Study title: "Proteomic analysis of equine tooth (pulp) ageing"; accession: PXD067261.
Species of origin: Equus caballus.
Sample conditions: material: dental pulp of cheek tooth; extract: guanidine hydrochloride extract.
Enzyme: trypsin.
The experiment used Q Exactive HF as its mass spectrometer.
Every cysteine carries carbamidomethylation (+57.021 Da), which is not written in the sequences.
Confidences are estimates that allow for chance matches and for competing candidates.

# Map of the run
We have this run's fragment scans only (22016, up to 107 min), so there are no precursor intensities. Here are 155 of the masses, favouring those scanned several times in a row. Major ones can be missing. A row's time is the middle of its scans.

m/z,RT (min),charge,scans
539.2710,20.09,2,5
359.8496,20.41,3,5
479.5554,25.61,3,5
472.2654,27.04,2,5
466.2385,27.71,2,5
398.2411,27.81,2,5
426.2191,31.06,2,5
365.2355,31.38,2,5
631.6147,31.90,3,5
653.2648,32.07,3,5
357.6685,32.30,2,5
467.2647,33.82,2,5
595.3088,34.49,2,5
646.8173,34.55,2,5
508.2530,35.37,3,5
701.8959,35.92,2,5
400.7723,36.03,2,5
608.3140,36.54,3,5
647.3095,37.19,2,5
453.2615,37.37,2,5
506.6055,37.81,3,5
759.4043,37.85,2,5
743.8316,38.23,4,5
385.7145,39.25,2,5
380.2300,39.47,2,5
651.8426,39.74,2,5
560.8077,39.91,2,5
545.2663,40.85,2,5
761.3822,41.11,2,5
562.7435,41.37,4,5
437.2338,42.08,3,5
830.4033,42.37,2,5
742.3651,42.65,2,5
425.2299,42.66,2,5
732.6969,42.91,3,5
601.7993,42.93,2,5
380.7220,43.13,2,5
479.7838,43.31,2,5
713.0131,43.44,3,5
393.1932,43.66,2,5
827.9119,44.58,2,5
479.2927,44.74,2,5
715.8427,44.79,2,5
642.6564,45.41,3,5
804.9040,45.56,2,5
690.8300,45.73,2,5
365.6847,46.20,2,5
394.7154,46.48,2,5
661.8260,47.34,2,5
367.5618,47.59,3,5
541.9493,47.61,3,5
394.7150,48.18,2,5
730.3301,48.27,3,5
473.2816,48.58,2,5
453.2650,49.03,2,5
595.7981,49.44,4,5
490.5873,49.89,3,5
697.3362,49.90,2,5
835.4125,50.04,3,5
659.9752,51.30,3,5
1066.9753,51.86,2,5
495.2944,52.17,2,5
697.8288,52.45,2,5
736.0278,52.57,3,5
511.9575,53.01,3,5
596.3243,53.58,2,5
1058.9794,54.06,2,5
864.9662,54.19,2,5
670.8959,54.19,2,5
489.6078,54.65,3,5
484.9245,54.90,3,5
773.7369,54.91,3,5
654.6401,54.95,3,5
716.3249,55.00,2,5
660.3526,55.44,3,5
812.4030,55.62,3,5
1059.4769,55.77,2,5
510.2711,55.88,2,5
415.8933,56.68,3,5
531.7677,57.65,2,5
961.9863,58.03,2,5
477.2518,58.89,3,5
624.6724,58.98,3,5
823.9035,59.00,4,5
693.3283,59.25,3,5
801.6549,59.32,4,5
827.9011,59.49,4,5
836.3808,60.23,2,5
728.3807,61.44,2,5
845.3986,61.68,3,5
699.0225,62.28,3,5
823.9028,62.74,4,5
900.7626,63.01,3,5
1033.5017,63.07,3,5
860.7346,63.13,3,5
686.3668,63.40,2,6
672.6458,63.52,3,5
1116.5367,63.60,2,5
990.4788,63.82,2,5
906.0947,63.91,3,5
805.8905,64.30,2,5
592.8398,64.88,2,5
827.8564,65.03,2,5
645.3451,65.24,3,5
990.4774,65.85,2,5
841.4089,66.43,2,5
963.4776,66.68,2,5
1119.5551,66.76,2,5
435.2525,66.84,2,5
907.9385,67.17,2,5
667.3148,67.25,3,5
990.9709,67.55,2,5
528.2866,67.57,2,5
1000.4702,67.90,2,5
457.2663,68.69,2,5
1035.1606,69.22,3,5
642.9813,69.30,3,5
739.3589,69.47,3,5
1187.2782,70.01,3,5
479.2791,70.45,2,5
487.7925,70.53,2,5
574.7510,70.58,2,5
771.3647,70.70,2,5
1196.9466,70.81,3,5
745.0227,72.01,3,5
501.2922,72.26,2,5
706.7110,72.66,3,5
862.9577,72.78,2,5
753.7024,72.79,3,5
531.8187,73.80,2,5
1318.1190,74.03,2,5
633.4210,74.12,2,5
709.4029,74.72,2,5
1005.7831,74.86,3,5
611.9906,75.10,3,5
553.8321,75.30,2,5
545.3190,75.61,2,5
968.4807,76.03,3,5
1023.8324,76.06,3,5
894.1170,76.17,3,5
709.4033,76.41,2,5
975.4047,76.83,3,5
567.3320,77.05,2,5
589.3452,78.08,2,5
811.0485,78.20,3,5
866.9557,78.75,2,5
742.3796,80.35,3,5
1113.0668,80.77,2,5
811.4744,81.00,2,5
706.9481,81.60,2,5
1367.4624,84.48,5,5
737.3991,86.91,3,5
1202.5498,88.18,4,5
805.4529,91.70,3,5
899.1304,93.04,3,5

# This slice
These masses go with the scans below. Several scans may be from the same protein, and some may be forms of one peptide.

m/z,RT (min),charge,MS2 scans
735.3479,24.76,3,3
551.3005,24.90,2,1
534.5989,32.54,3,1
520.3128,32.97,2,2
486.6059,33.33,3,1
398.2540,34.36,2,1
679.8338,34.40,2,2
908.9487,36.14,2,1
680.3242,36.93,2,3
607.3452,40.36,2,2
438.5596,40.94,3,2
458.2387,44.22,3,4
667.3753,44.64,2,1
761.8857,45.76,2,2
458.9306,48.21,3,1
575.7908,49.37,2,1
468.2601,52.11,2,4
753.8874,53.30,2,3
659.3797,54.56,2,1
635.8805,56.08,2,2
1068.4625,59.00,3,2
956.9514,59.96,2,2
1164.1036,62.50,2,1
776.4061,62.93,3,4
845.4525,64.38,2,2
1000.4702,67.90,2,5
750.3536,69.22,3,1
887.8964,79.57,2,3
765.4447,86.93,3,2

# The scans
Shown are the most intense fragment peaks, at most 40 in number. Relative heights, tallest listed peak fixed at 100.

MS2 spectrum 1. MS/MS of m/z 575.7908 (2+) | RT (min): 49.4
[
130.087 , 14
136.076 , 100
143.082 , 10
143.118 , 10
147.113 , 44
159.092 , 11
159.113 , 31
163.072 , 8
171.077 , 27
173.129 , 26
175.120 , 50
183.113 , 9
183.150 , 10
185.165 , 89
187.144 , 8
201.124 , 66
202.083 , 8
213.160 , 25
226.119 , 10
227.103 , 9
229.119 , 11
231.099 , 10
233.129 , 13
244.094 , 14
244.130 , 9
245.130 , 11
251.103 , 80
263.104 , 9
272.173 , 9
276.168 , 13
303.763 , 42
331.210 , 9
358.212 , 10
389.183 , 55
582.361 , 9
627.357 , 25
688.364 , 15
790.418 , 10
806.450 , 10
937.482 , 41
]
Interpreted peaks: none made
Peptide: unassigned

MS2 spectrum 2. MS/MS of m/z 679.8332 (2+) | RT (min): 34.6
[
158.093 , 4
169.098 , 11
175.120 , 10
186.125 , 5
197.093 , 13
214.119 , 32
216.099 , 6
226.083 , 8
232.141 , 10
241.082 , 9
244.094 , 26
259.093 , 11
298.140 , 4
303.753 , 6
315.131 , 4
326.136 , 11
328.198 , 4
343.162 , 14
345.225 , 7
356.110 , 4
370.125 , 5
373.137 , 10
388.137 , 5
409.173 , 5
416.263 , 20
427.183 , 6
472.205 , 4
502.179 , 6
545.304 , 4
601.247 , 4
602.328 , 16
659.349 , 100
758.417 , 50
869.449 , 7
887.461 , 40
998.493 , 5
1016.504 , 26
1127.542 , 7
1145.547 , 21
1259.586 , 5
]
Interpreted peaks:
mz,ion
175.120,y1 +R
232.141,y2 +G
345.225,y3 +L
416.263,y4 +A
545.304,y5 +E
602.328,y6 +G
659.349,y7 +G
758.417,y8 +V
887.461,y9 +E
1016.504,y10 +E
1145.547,y11 +E
1259.586,y12 +N
214.119,b2 +VN
343.162,b3 +E
472.205,b4 +E
601.247,b5 +E
158.093,y1-NH3
328.198,y3-NH3
869.449,y9-H2O
998.493,y10-H2O
197.093,b2-NH3
326.136,b3-NH3
186.125,a2
216.099,int NE-CO
226.083,int NE-H2O
241.082,int EE-H2O
244.094,int NE
259.093,int EE
315.131,int GGEA
370.125,int EEE-H2O
373.137,int NEE
388.137,int EEE
502.179,int NEEE
Peptide: VNEEEVGGEALGR 99%
From: Hemoglobin subunit beta (HBB, P02062) (or a close relative)

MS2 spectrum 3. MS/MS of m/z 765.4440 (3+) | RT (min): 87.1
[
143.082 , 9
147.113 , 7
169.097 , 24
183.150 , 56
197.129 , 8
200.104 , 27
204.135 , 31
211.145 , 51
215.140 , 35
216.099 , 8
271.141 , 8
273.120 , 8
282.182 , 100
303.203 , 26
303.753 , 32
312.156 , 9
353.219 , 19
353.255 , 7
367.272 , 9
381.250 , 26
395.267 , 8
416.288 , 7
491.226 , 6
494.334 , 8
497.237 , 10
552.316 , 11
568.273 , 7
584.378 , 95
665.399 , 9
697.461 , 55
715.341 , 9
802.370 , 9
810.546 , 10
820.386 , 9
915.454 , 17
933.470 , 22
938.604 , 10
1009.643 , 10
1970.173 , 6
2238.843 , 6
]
Interpreted peaks:
mz,ion
147.113,y1 +K
204.135,y2 +G
303.203,y3 +V
416.288,y4 +L
584.378,y6 +PA
697.461,y7 +L
810.546,y8 +I
938.604,y9 +Q
1009.643,y10 +A
820.386,b8
933.470,b9 +I
312.156,b3-H2O
497.237,b5-H2O
568.273,b6-H2O
715.341,b7-H2O
802.370,b8-H2O
915.454,b9-H2O
215.140,a2
143.082,int AA
169.097,int PA
183.150,int IP-CO
200.104,int AQ
211.145,int IP
216.099,int SQ
271.141,int AAQ
273.120,int SQG
282.182,int PIA
353.219,int PIAA
381.250,int PALV
395.267,int IPIA
552.316,int PIAAAQ
Peptide: EISQGAFSIPIAAAQILPALVGK 99%
From: Transcobalamin 1 (TCN1, A0A9L0T6I6)

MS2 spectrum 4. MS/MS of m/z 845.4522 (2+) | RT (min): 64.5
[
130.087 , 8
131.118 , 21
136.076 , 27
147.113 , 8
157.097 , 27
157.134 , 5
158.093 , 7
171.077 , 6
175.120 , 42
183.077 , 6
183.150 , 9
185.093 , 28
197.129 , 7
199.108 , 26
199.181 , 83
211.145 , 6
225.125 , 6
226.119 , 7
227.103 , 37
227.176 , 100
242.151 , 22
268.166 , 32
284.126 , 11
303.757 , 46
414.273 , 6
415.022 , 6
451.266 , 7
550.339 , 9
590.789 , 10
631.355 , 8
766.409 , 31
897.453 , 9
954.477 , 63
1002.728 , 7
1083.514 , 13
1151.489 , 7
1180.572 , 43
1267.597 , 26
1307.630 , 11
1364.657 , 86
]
Interpreted peaks:
mz,ion
175.120,y1 +R
451.266,y3 +YL
550.339,y4 +V
766.409,y6 +SE
897.453,y7 +M
954.477,y8 +G
1083.514,y9 +E
1180.572,y10 +P
590.789,y10 2+
1267.597,y11 +S
1364.657,y12 +P
227.176,b2 +LL
158.093,y1-NH3
199.181,a2
157.097,int PS-CO
185.093,int PS
197.129,int VP
199.108,int PE-CO
227.103,int PE
284.126,int PEG
136.076,immonium Y
Peptide: LLVPSPEGMSEVYLR 99%
From: FERM domain containing kindlin 3 (FERMT3, A0A5F5PTW4)

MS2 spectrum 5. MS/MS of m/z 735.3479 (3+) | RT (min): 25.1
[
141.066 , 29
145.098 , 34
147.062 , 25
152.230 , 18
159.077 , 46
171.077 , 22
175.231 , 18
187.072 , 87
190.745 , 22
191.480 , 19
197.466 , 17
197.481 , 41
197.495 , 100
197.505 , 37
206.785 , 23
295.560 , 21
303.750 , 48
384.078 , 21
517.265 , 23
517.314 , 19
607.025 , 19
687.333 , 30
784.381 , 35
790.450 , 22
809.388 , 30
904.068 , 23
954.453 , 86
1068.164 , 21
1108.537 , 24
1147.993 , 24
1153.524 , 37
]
Interpreted peaks:
mz,ion
517.265,y5
687.333,y7 +P[Oxidation]G
784.381,y8 +P
954.453,y10 +P[Oxidation]G
1108.537,y12 +GP
187.072,b2 +GE
1153.524,b13
809.388,y17-NH3 2+
159.077,a2
Peptide: GETGPAGRP[Oxidation]GEAGPP[Oxidation]GPP[Oxidation]GP[Oxidation]AGEK 35%
From: Collagen type I alpha 1 chain (COL1A1, A0A9L0RB71), if the peptide is right

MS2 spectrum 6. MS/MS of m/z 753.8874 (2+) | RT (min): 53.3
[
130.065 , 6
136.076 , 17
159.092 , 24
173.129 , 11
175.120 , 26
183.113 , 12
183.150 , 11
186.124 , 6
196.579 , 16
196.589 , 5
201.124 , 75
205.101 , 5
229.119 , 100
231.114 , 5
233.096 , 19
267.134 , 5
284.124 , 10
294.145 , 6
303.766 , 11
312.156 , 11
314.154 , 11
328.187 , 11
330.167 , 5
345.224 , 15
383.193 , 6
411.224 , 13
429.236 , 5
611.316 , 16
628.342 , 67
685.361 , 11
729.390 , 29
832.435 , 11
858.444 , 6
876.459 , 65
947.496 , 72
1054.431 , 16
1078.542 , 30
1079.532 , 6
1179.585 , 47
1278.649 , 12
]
Interpreted peaks:
mz,ion
175.120,y1 +R
345.224,y3 +VA
628.342,y6 +PGE
729.390,y7 +T
876.459,y8 +F
947.496,y9 +A
1078.542,y10 +M
1179.585,y11 +T
1278.649,y12 +V
229.119,b2 +VE
328.187,b3 +V
429.236,b4 +T
611.316,y6-NH3
858.444,y8-H2O
411.224,b4-H2O
201.124,a2
205.101,int TM-CO
233.096,int TM
284.124,int PGE
312.156,int EVT-H2O
330.167,int EVT
383.193,int PGEV
Peptide: VEVTMAFTPGEVAR 99%
From: Integrin subunit alpha M (ITGAM, F7ASK6)

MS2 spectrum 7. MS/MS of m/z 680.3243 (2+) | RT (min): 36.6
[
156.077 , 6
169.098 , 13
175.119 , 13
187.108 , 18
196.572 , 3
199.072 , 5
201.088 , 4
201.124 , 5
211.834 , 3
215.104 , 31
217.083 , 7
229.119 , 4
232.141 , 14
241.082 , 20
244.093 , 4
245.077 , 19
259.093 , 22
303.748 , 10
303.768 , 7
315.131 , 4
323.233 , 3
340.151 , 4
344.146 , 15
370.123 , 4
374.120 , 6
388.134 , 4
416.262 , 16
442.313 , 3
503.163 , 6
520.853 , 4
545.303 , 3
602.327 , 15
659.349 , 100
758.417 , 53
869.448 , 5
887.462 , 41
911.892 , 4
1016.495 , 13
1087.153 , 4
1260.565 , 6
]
Relative to scan 2, this peptide measures about 0.98 Da heavier. Recurring here: that scan's y2, y4, y5, y6, y7, y8, y9 and y10. Shifted by that mass: scan 2's b2 to 215.104, b3 to 344.146, y12 to 1260.565.
Interpreted peaks:
mz,ion
175.119,y1 +R
232.141,y2 +G
416.262,y4 +AL
545.303,y5 +E
602.327,y6 +G
659.349,y7 +G
758.417,y8 +V
887.462,y9 +E
1016.495,y10 +E
1260.565,y12 +N[Deamidated]E
215.104,b2 +VN[Deamidated]
344.146,b3 +E
869.448,y9-H2O
187.108,a2
201.088,int EA
201.124,int EV-CO
217.083,int N[Deamidated]E-CO
229.119,int EV
241.082,int EE-H2O
244.093,int GGE
245.077,int N[Deamidated]E
259.093,int EE
315.131,int GGEA
370.123,int EEE-H2O
374.120,int N[Deamidated]EE
388.134,int EEE
503.163,int N[Deamidated]EEE
Peptide: VN[Deamidated]EEEVGGEALGR 99%
From: Hemoglobin subunit beta (HBB, P02062) (or a close relative)

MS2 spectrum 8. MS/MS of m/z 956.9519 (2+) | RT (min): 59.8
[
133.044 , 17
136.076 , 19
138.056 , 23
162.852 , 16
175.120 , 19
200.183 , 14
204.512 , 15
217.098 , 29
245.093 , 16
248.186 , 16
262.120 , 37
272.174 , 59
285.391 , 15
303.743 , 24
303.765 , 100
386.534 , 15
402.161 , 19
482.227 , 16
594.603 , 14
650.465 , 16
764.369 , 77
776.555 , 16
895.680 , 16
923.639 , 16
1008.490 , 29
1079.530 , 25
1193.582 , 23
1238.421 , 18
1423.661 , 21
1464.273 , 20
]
Interpreted peaks:
mz,ion
175.120,y1 +R
764.369,y6
1008.490,y8 +MI
1079.530,y9 +A
1193.582,y10 +N
1423.661,y12 +TE
262.120,b2 +FN
245.093,b2-NH3
Peptide: FNLDTENAMIFQENAR 90%
From: Integrin subunit alpha M (ITGAM, F7ASK6)

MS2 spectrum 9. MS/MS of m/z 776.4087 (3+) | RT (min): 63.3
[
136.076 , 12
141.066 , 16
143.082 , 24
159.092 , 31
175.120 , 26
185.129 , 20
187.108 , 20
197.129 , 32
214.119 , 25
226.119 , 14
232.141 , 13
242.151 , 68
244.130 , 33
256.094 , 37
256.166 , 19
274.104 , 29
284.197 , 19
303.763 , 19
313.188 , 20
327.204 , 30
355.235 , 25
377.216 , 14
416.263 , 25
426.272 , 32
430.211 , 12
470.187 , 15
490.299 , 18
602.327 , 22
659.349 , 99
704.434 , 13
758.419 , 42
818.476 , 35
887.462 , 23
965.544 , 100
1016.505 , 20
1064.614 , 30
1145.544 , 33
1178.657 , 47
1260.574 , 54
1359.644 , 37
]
Relative to scan 7, the neutral mass is about 967.57 Da heavier. Recurring here: scan 7's y2, y4, y6, y7, y8, y9, y10 and y12.
Interpreted peaks:
mz,ion
175.120,y1 +R
232.141,y2 +G
416.263,y4 +AL
602.327,y6 +GE
659.349,y7 +G
758.419,y8 +V
887.462,y9 +E
1016.505,y10 +E
1145.544,y11 +E
1260.574,y12 +N[Deamidated]
1359.644,y13 +V
143.082,b2 +AA
242.151,b3 +V
355.235,b4 +L
426.272,b5 +A
185.129,int LA
214.119,int VGG
244.130,int DK
284.197,int AVL
430.211,int WDK
159.092,immonium W
Peptide: AAVLALWDKVN[Deamidated]EEEVGGEALGR 65%; else AAVLALWDKVNEEEVGGEALGR via the M+1 peak 20%
From: Hemoglobin subunit beta (HBB, P02062) (or a close relative)

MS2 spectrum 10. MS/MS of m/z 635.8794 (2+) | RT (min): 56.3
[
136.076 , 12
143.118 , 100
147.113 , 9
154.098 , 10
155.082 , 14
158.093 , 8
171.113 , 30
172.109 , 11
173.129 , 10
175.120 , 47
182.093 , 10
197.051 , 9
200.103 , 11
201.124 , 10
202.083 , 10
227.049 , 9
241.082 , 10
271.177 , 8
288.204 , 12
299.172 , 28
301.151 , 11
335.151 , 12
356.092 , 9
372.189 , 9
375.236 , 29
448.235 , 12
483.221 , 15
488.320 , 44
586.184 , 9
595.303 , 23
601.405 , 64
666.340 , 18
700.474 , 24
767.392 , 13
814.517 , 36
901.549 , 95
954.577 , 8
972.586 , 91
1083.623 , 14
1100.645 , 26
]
Interpreted peaks:
mz,ion
175.120,y1 +R
288.204,y2 +L
375.236,y3 +S
488.320,y4 +L
601.405,y5 +L
700.474,y6 +V
814.517,y7 +N
901.549,y8 +S
972.586,y9 +A
1100.645,y10 +Q
171.113,b2 +GI
299.172,b3 +Q
158.093,y1-NH3
954.577,y9-H2O
1083.623,y10-NH3
143.118,a2
271.177,a3
172.109,int QA-CO
173.129,int LS-CO
200.103,int QA
201.124,int LS
202.083,int SN
301.151,int SNV
372.189,int ASNV
Peptide: GIQASNVLLSLR 99%
From: Transcobalamin 1 (TCN1, A0A9L0T6I6)

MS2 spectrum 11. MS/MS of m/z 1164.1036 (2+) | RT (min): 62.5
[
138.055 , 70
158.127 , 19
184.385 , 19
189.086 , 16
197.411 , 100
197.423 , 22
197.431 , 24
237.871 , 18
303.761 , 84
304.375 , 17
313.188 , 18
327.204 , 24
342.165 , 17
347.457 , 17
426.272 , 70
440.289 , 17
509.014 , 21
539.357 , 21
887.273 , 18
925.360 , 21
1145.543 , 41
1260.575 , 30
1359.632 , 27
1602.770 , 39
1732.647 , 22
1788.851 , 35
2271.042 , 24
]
Interpreted peaks:
mz,ion
1145.543,y11
1260.575,y12 +N[Deamidated]
1359.632,y13 +V
1602.770,y15 +DK
1788.851,y16 +W
426.272,b5
539.357,b6 +L
Peptide: AAVLALWDKVN[Deamidated]EEEVGGEALGR 90%
From: Hemoglobin subunit beta (HBB, P02062) (or a close relative)

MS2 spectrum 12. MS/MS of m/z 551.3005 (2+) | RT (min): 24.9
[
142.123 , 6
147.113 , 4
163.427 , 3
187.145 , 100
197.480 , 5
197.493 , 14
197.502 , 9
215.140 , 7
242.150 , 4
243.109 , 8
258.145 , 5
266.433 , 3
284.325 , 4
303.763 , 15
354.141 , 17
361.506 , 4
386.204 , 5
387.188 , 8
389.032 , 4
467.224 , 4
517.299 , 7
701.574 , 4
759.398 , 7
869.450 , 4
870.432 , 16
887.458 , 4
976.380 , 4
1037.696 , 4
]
Interpreted peaks:
mz,ion
147.113,y1 +K
517.299,y4 +LQE
759.398,y6 +NQ
887.458,y7 +Q
215.140,b2 +TI
258.145,y2-H2O
386.204,y3-H2O
387.188,y3-NH3
869.450,y7-H2O
870.432,y7-NH3
187.145,a2
242.150,int IQ
243.109,int QN
Peptide: TIQNQLQEK 98%
From: Integrin subunit alpha M (ITGAM, F7ASK6)

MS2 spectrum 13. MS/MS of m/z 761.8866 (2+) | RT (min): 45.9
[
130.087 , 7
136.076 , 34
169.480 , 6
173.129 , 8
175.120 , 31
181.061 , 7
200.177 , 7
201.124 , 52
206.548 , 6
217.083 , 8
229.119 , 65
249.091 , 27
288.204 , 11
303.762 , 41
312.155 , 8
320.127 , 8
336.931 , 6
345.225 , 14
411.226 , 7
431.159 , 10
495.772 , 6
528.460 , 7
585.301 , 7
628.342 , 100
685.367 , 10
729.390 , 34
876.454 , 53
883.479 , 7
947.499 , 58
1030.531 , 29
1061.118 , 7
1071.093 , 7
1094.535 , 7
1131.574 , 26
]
Relative to scan 6, this peptide measures about 16.00 Da heavier. Shared peaks include that scan's b2, y1, y3, y6, y7, y8 and y9. Shifted by that mass: that scan's y10 to 1094.535.
Interpreted peaks:
mz,ion
175.120,y1 +R
345.225,y3 +VA
628.342,y6 +PGE
729.390,y7 +T
876.454,y8 +F
947.499,y9 +A
1094.535,y10 +M[Oxidation]
229.119,b2 +VE
1030.531,y10-CH4SO
1131.574,y11-CH4SO
411.226,b4-H2O
201.124,a2
249.091,int TM[Oxidation]
320.127,int TM[Oxidation]A
Peptide: VEVTM[Oxidation]AFTPGEVAR 99%
From: Integrin subunit alpha M (ITGAM, F7ASK6)

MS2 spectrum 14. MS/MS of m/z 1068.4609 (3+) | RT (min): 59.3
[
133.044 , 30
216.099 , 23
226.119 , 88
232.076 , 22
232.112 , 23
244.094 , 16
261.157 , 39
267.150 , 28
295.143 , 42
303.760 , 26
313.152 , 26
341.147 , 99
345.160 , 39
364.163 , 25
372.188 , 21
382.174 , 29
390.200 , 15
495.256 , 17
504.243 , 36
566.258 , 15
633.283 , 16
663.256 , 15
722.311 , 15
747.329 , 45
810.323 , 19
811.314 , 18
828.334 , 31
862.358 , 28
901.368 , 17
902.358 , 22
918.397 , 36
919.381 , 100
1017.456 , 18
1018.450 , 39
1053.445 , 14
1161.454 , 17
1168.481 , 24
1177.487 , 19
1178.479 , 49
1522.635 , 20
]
Interpreted peaks: none made
Peptide: unidentified

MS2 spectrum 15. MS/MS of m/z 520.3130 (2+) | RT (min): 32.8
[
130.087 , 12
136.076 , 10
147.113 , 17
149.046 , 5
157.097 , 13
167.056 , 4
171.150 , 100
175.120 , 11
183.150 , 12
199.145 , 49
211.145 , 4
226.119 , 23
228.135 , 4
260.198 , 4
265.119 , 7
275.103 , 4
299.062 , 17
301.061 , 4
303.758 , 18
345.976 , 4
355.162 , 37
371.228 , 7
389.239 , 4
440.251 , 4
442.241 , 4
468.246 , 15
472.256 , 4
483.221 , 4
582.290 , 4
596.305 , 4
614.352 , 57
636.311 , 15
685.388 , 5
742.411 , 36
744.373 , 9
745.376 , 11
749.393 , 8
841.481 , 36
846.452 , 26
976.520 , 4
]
Interpreted peaks:
mz,ion
147.113,y1 +K
260.198,y2 +I
389.239,y3 +E
614.352,y5 +PQ
685.388,y6 +A
742.411,y7 +G
841.481,y8 +V
199.145,b2 +VV
130.087,y1-NH3
371.228,y3-H2O
171.150,a2
157.097,int VG
226.119,int PQ
228.135,int VGA
355.162,int PQE
468.246,int PQEI
Peptide: VVVGAPQEIK 99%
From: Integrin subunit alpha M (ITGAM, F7ASK6)

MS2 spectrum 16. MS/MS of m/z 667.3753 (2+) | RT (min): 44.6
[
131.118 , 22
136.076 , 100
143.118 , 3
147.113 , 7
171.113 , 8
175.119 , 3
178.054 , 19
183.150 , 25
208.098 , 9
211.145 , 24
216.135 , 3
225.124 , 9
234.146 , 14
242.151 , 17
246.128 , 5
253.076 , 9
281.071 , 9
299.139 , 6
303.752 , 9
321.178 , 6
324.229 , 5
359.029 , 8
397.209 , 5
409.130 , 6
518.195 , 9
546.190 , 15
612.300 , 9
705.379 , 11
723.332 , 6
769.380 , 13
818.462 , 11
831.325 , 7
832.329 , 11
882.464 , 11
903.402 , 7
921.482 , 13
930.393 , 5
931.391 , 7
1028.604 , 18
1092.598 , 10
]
Interpreted peaks:
mz,ion
147.113,y1 +K
234.146,y2 +S
321.178,y3 +S
769.380,y7
882.464,y8 +I
1092.598,y10 +PL
242.151,b2 +LQ
216.135,y2-H2O
705.379,y7-CH4SO
818.462,y8-CH4SO
1028.604,y10-CH4SO
225.124,b2-NH3
Peptide: LQPLISTM[Oxidation]ISSK 99%
From: Transcobalamin 1 (TCN1, A0A9L0T6I6)

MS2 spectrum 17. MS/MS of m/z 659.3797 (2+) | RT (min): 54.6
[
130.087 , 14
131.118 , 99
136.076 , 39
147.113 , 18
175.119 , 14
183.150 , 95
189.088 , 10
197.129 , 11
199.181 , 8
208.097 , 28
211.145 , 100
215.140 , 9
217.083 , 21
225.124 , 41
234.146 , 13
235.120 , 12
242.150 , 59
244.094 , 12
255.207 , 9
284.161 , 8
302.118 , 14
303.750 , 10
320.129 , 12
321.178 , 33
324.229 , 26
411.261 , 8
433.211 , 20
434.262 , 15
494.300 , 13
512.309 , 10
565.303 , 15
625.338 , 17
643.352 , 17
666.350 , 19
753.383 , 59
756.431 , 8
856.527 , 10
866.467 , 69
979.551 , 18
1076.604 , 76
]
Relative to scan 16, this peptide measures about 15.99 Da lighter. The peaks in common include that scan's b2, y1, y2 and y3. Moved by the same mass: that scan's y7 to 753.383, y8 to 866.467, y10 to 1076.604.
Interpreted peaks:
mz,ion
147.113,y1 +K
234.146,y2 +S
321.178,y3 +S
434.262,y4 +I
565.303,y5 +M
666.350,y6 +T
753.383,y7 +S
866.467,y8 +I
979.551,y9 +L
1076.604,y10 +P
242.150,b2 +LQ
130.087,y1-NH3
225.124,b2-NH3
183.150,int PL-CO
189.088,int ST
211.145,int PL
302.118,int STM-H2O
320.129,int STM
324.229,int PLI
411.261,int PLIS
433.211,int ISTM
512.309,int PLIST
643.352,int PLISTM
Peptide: LQPLISTMISSK 99%
From: Transcobalamin 1 (TCN1, A0A9L0T6I6)

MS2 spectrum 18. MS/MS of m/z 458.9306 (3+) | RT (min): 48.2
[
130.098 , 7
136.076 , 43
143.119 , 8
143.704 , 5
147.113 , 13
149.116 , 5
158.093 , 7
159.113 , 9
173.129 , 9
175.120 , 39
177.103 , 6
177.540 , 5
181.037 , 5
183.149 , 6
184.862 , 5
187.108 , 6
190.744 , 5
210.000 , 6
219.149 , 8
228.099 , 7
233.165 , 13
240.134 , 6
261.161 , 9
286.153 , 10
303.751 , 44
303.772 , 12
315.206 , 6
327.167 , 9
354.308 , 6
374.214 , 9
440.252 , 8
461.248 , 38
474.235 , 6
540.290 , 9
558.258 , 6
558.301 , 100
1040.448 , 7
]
Interpreted peaks:
mz,ion
175.120,y1 +R
374.214,y3 +AQ
461.248,y4 +S
558.301,y5 +P
261.161,b2 +IF
158.093,y1-NH3
286.153,y2-NH3
540.290,y5-H2O
233.165,a2
159.113,int VS-CO
187.108,int VS
Peptide: IFVSGTVLPSAQR 90%
From: Galectin (LOC100058771, F6VTF3)

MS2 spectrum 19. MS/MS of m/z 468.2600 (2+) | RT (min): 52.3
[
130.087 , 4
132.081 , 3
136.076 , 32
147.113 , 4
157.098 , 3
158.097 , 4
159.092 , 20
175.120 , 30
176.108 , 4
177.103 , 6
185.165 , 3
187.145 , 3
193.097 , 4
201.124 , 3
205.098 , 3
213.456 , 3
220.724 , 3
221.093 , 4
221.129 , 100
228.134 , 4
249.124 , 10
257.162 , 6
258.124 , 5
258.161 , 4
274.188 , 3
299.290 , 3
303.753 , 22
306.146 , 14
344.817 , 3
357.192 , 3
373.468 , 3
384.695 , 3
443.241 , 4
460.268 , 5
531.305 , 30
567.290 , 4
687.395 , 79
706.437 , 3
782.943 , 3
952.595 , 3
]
Interpreted peaks:
mz,ion
175.120,y1 +R
460.268,y3 +VW
531.305,y4 +A
687.395,y6 +GV
249.124,b2 +TF
306.146,b3 +G
443.241,y3-NH3
221.129,a2
157.098,int GV
177.103,int FG-CO
205.098,int FG
228.134,int GVA
357.192,int AVW
159.092,immonium W
Peptide: TFGVAVWR 80%; else TFGVAWVR 15%
From: RAB3A interacting protein (RAB3IP, A0A3Q2HAB1), if the peptide is right

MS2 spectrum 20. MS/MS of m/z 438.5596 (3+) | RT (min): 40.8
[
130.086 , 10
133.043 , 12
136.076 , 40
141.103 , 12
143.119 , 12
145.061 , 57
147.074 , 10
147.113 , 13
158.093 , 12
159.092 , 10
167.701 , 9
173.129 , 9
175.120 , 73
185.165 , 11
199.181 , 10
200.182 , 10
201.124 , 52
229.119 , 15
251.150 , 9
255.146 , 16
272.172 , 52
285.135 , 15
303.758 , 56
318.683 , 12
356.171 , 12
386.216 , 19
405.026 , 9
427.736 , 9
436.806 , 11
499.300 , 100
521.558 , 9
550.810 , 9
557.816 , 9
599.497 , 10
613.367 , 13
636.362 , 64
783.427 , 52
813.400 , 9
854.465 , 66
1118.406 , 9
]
Interpreted peaks:
mz,ion
175.120,y1 +R
272.172,y2 +P
386.216,y3 +N
499.300,y4 +L
636.362,y5 +H
318.683,y5 2+
783.427,y6 +F
854.465,y7 +A
427.736,y7 2+
145.061,b2 +SG
158.093,y1-NH3
255.146,y2-NH3
201.124,int DI-CO
229.119,int DI
251.150,int HL
285.135,int FH
356.171,int AFH
Peptide: SGSDIAFHLNPR 99%
From: Galectin (LOC100058771, F6VTF3)

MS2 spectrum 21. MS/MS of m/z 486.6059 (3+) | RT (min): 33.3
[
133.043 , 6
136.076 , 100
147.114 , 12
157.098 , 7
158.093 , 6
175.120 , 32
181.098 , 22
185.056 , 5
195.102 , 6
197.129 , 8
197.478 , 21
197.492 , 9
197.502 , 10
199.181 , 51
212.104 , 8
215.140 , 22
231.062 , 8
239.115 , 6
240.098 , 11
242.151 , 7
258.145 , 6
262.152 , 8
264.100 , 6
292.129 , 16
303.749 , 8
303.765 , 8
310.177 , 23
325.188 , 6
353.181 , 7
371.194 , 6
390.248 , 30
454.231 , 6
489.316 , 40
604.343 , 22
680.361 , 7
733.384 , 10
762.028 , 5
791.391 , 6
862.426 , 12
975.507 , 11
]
Interpreted peaks:
mz,ion
175.120,y1 +R
262.152,y2 +S
390.248,y3 +K
489.316,y4 +V
604.343,y5 +N[Deamidated]
733.384,y6 +E
862.426,y7 +E
975.507,y8 +I
158.093,y1-NH3
199.181,a2
353.181,int QIE-H2O
371.194,int QIE
Peptide: LIQQIEEN[Deamidated]VKSR 99%
From: Transcobalamin 1 (TCN1, A0A9L0T6I6)

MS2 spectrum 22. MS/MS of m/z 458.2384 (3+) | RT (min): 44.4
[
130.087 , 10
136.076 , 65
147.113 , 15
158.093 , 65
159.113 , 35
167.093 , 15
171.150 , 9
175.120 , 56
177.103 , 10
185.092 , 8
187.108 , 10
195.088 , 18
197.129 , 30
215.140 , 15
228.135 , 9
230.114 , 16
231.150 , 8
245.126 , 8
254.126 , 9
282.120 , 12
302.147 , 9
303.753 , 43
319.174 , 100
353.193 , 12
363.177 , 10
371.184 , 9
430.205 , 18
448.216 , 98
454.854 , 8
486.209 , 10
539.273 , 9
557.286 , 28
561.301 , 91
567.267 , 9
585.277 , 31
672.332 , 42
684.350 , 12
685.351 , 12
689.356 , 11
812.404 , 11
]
Interpreted peaks:
mz,ion
175.120,y1 +R
319.174,y3 +GS
448.216,y4 +E
561.301,y5 +L
689.356,y6 +Q
486.209,b5
585.277,b6 +V
684.350,b7 +V
812.404,b8 +Q
158.093,y1-NH3
245.126,y2-NH3
302.147,y3-NH3
430.205,y4-H2O
672.332,y6-NH3
567.267,b6-H2O
177.103,a2
557.286,a6
159.113,int SV-CO
167.093,int GH-CO
187.108,int SV
195.088,int GH
228.135,int VQ
282.120,int GHS
Peptide: GFGHSVVQLEGSR 99%
From: Integrin subunit alpha M (ITGAM, F7ASK6)

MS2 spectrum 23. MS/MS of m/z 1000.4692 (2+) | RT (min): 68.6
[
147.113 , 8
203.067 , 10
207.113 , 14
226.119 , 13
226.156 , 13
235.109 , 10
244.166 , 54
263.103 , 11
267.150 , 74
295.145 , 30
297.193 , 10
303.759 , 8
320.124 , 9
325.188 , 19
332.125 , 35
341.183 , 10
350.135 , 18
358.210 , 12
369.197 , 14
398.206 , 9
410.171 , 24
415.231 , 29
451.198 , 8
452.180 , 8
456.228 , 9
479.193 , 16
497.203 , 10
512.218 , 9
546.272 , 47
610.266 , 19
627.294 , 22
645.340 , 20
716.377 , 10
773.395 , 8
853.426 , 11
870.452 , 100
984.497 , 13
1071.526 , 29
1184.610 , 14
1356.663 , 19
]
Interpreted peaks:
mz,ion
147.113,y1 +K
244.166,y2 +P
358.210,y3 +N
415.231,y4 +G
546.272,y5 +M
645.340,y6 +V
716.377,y7 +A
773.395,y8 +G
870.452,y9 +P
984.497,y10 +N
1071.526,y11 +S
1184.610,y12 +L
1356.663,y14 +GD
295.145,b2 +FF
410.171,b3 +D
497.203,b4 +S
226.156,y2-H2O
341.183,y3-NH3
398.206,y4-NH3
853.426,y9-NH3
479.193,b4-H2O
267.150,a2
203.067,int DS
207.113,int SF-CO
226.119,int PGA
235.109,int SF
263.103,int FD
320.124,int FGD
325.188,int PGAV
332.125,int FDS-H2O
350.135,int FDS
456.228,int PGAVM
Peptide: FFDSFGDLSNPGAVMGNPK 99%
From: Hemoglobin subunit beta (HBB, P02062) (or a close relative)

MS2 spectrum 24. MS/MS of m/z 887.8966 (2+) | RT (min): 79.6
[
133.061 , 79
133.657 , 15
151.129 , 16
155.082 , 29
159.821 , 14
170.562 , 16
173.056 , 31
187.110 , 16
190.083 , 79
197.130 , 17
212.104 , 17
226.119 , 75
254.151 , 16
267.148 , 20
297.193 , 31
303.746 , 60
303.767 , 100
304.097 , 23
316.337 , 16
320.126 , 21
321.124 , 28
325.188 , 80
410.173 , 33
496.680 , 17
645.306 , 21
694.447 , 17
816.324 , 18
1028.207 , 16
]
Relative to scan 23, the neutral mass is about 225.15 Da lighter. Recurring here: that scan's b3. Shifted by that mass: scan 23's y3 to 133.061 (y1 here), y4 to 190.083 (y2 here), y5 to 321.124 (y3 here), y9 to 645.306 (y7 here).
Interpreted peaks:
mz,ion
133.061,y1 +N
190.083,y2 +G
321.124,y3 +M
645.306,y7
410.173,b3 +FFD
816.324,b7
173.056,y2-NH3
304.097,y3-NH3
267.148,a2
226.119,int PGA
320.126,int FGD
325.188,int PGAV
Peptide: FFDSFGDLSNPGAVMGN 90%
From: Hemoglobin subunit beta (HBB, P02062) (or a close relative)

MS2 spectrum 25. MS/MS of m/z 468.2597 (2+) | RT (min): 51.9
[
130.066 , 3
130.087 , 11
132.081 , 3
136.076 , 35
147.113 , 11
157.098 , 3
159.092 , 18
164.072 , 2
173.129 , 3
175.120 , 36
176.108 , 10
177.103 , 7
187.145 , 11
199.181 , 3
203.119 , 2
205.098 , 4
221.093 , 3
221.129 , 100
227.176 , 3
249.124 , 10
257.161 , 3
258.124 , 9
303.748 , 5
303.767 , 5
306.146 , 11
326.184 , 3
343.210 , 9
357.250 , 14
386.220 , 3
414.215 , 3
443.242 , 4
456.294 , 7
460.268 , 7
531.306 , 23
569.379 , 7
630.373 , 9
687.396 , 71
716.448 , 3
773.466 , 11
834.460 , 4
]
Interpreted peaks:
mz,ion
175.120,y1 +R
460.268,y3 +VW
531.306,y4 +A
630.373,y5 +V
687.396,y6 +G
834.460,y7 +F
249.124,b2 +TF
306.146,b3 +G
443.242,y3-NH3
221.129,a2
157.098,int GV
177.103,int FG-CO
205.098,int FG
159.092,immonium W
Peptide: TFGVAVWR 98%
From: RAB3A interacting protein (RAB3IP, A0A3Q2HAB1)

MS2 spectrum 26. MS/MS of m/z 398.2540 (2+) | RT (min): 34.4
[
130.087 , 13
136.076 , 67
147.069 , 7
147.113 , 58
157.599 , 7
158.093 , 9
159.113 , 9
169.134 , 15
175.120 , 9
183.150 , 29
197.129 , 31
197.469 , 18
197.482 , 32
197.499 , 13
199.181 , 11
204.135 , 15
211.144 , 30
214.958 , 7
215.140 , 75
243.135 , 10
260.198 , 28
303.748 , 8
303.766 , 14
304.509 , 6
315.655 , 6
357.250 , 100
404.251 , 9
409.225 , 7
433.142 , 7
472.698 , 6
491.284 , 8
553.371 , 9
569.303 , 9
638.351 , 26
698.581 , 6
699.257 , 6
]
Interpreted peaks:
mz,ion
147.113,y1 +K
260.198,y2 +L
357.250,y3 +P
553.371,y5 +PV
243.135,b2 +LE
130.087,y1-NH3
215.140,a2
169.134,int PV-CO
183.150,int PL-CO
197.129,int PV
211.144,int PL
Peptide: LEPVPLK 25%
From: FLII actin remodeling protein (FLII, A0A9L0QYJ1), if the peptide is right

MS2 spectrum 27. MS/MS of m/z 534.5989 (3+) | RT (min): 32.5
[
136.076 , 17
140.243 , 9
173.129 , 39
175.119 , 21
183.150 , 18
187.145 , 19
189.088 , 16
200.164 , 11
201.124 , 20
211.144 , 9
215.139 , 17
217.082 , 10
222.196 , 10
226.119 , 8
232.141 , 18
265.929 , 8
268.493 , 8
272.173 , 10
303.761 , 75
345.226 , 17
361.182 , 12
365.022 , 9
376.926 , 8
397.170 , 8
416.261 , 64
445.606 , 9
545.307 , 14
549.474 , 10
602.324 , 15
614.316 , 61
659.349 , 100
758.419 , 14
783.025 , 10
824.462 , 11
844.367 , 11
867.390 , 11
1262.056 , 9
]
Against scan 2, this peptide measures about 243.12 Da heavier. Recurring here: that scan's y1, y2, y3, y4, y5, y6, y7 and y8. Moved by the same mass: scan 2's b5 to 844.367 (b7 here).
Interpreted peaks:
mz,ion
175.119,y1 +R
232.141,y2 +G
345.226,y3 +L
416.261,y4 +A
545.307,y5 +E
602.324,y6 +G
659.349,y7 +G
758.419,y8 +V
844.367,b7
226.119,b2-H2O
Peptide: DKVNEEEVGGEALGR 99%
From: Hemoglobin subunit beta (HBB, P02062) (or a close relative)

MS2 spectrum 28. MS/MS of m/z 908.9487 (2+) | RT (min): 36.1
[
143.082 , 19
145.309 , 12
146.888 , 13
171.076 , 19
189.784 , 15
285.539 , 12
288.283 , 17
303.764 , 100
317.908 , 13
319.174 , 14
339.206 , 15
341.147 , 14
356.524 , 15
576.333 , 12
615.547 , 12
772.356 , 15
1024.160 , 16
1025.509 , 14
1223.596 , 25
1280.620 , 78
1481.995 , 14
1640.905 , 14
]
Interpreted peaks:
mz,ion
319.174,y3 +SGR
772.356,y8
1223.596,y13
1280.620,y14 +G
171.076,b2 +GP[Oxidation]
341.147,b4 +P[Oxidation]G
143.082,a2
Peptide: GP[Oxidation]P[Oxidation]GPVGPP[Oxidation]GLAGPP[Oxidation]GESGR 35%
From: Collagen type I alpha 1 chain (COL1A1, A0A9L0RB71), if the peptide is right

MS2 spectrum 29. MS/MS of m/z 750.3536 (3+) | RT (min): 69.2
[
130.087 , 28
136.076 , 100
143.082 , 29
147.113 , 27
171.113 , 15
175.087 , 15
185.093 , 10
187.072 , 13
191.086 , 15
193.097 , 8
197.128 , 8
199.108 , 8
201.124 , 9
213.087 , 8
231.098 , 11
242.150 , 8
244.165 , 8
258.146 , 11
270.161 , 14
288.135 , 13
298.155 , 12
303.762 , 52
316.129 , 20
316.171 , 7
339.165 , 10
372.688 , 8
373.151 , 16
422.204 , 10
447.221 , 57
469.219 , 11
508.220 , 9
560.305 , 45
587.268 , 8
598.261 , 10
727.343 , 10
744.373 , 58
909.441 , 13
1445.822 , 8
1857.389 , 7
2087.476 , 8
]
Interpreted peaks: none made
Peptide: unknown

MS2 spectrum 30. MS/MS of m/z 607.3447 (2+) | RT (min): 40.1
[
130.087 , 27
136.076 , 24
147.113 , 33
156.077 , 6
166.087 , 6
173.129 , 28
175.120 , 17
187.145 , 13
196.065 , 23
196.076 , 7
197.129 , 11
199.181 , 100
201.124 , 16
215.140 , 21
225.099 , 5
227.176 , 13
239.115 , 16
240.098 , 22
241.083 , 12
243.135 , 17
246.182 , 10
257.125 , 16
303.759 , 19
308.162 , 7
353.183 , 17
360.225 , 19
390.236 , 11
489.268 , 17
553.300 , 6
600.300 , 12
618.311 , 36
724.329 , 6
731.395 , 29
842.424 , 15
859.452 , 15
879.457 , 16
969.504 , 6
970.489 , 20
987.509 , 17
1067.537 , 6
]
Compared with scan 21, this peptide measures about 244.12 Da lighter. Shifted by that mass: scan 21's y5 to 360.225 (y3 here), y6 to 489.268 (y4 here), y7 to 618.311 (y5 here), y8 to 731.395 (y6 here).
Interpreted peaks:
mz,ion
147.113,y1 +K
246.182,y2 +V
360.225,y3 +N
489.268,y4 +E
618.311,y5 +E
731.395,y6 +I
859.452,y7 +Q
987.509,y8 +Q
227.176,b2 +LI
130.087,y1-NH3
600.300,y5-H2O
842.424,y7-NH3
969.504,y8-H2O
970.489,y8-NH3
199.181,a2
215.140,int IE-CO
243.135,int IE
257.125,int QQ
Peptide: LIQQIEENVK 99%
From: Transcobalamin 1 (TCN1, A0A9L0T6I6)
Apparently also in the isolation window: LSLEGDHSTPASAYGSVK (3+, m/z 606.97): b2 201.124, y4 390.236, y5 553.300, y9 879.457, y11 1067.537

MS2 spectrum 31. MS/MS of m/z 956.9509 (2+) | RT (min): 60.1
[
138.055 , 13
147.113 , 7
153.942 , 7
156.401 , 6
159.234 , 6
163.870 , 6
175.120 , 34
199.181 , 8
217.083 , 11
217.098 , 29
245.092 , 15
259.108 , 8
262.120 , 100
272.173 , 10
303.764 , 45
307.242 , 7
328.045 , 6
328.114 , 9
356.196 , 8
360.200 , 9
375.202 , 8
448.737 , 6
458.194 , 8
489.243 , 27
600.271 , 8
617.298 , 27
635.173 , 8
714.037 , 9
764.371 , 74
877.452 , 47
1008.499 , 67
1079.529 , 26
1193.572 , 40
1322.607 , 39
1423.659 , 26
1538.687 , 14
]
The same precursor as scan 8 and at about the same time. Recurring here: scan 8's b2, y1, y6, y8, y9, y10 and y12.
Interpreted peaks:
mz,ion
175.120,y1 +R
360.200,y3 +NA
489.243,y4 +E
617.298,y5 +Q
764.371,y6 +F
877.452,y7 +I
1008.499,y8 +M
1079.529,y9 +A
1193.572,y10 +N
1322.607,y11 +E
1423.659,y12 +T
1538.687,y13 +D
262.120,b2 +FN
375.202,b3 +L
600.271,y5-NH3
245.092,b2-NH3
217.083,int DT
Peptide: FNLDTENAMIFQENAR 99%
From: Integrin subunit alpha M (ITGAM, F7ASK6)

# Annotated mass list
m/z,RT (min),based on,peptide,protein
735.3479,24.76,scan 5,GETGPAGRP[Oxidation]GEAGPP[Oxidation]GPP[Oxidation]GP[Oxidation]AGEK (only a guess),"COL1A1, if the peptide is right"
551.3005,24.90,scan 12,TIQNQLQEK,ITGAM
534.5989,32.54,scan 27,DKVNEEEVGGEALGR,HBB (or a close relative)
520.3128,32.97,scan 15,VVVGAPQEIK,ITGAM
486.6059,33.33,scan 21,LIQQIEEN[Deamidated]VKSR,TCN1
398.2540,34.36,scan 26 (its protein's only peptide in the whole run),LEPVPLK (only a guess),"FLII, if the peptide is right (rests on one peptide)"
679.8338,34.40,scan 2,VNEEEVGGEALGR,HBB (or a close relative)
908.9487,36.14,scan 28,GP[Oxidation]P[Oxidation]GPVGPP[Oxidation]GLAGPP[Oxidation]GESGR (only a guess),"COL1A1, if the peptide is right"
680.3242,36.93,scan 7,VN[Deamidated]EEEVGGEALGR,HBB (or a close relative)
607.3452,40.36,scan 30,LIQQIEENVK,TCN1
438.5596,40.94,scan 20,SGSDIAFHLNPR,Galectin (F6VTF3)
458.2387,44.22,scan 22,GFGHSVVQLEGSR,ITGAM
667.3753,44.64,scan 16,LQPLISTM[Oxidation]ISSK,TCN1
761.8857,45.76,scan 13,VEVTM[Oxidation]AFTPGEVAR,ITGAM
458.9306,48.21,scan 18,IFVSGTVLPSAQR,Galectin (F6VTF3)
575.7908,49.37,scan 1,unknown,-
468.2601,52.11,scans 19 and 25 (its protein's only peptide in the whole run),TFGVAVWR,RAB3IP (rests on one peptide)
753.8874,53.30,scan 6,VEVTMAFTPGEVAR,ITGAM
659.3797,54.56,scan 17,LQPLISTMISSK,TCN1
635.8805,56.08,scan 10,GIQASNVLLSLR,TCN1
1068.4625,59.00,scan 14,unknown,-
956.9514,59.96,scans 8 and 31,FNLDTENAMIFQENAR,ITGAM
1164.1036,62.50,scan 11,AAVLALWDKVN[Deamidated]EEEVGGEALGR,HBB (or a close relative)
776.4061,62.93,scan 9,AAVLALWDKVN[Deamidated]EEEVGGEALGR (uncertain),HBB (or a close relative)
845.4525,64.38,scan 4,LLVPSPEGMSEVYLR,FERMT3
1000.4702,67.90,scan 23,FFDSFGDLSNPGAVMGNPK,HBB (or a close relative)
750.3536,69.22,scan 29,unknown,-
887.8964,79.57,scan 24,FFDSFGDLSNPGAVMGN,HBB (or a close relative)
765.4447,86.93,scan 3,EISQGAFSIPIAAAQILPALVGK,TCN1

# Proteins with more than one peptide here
- Scans 2, 7, 9, 11, 23, 24 and 27: 5 peptides of Hemoglobin subunit beta (HBB, P02062). These scans cover residues 9-30 and 41-59 of its 146 residues.
- Scans 3, 10, 16, 17, 21 and 30: 5 peptides of Transcobalamin 1 (TCN1, A0A9L0T6I6). These scans cover residues 43-54, 58-69, 82-93 and 279-301 of its 436 residues.
- Scans 6, 8, 12, 13, 15, 22 and 31: 5 peptides of Integrin subunit alpha M (ITGAM, F7ASK6). These scans cover residues 45-83, 351-359 and 648-661 of its 1170 residues.
- Scans 18 and 20: 2 peptides of Galectin (LOC100058771, F6VTF3). These scans cover residues 257-269 and 276-287 of its 371 residues.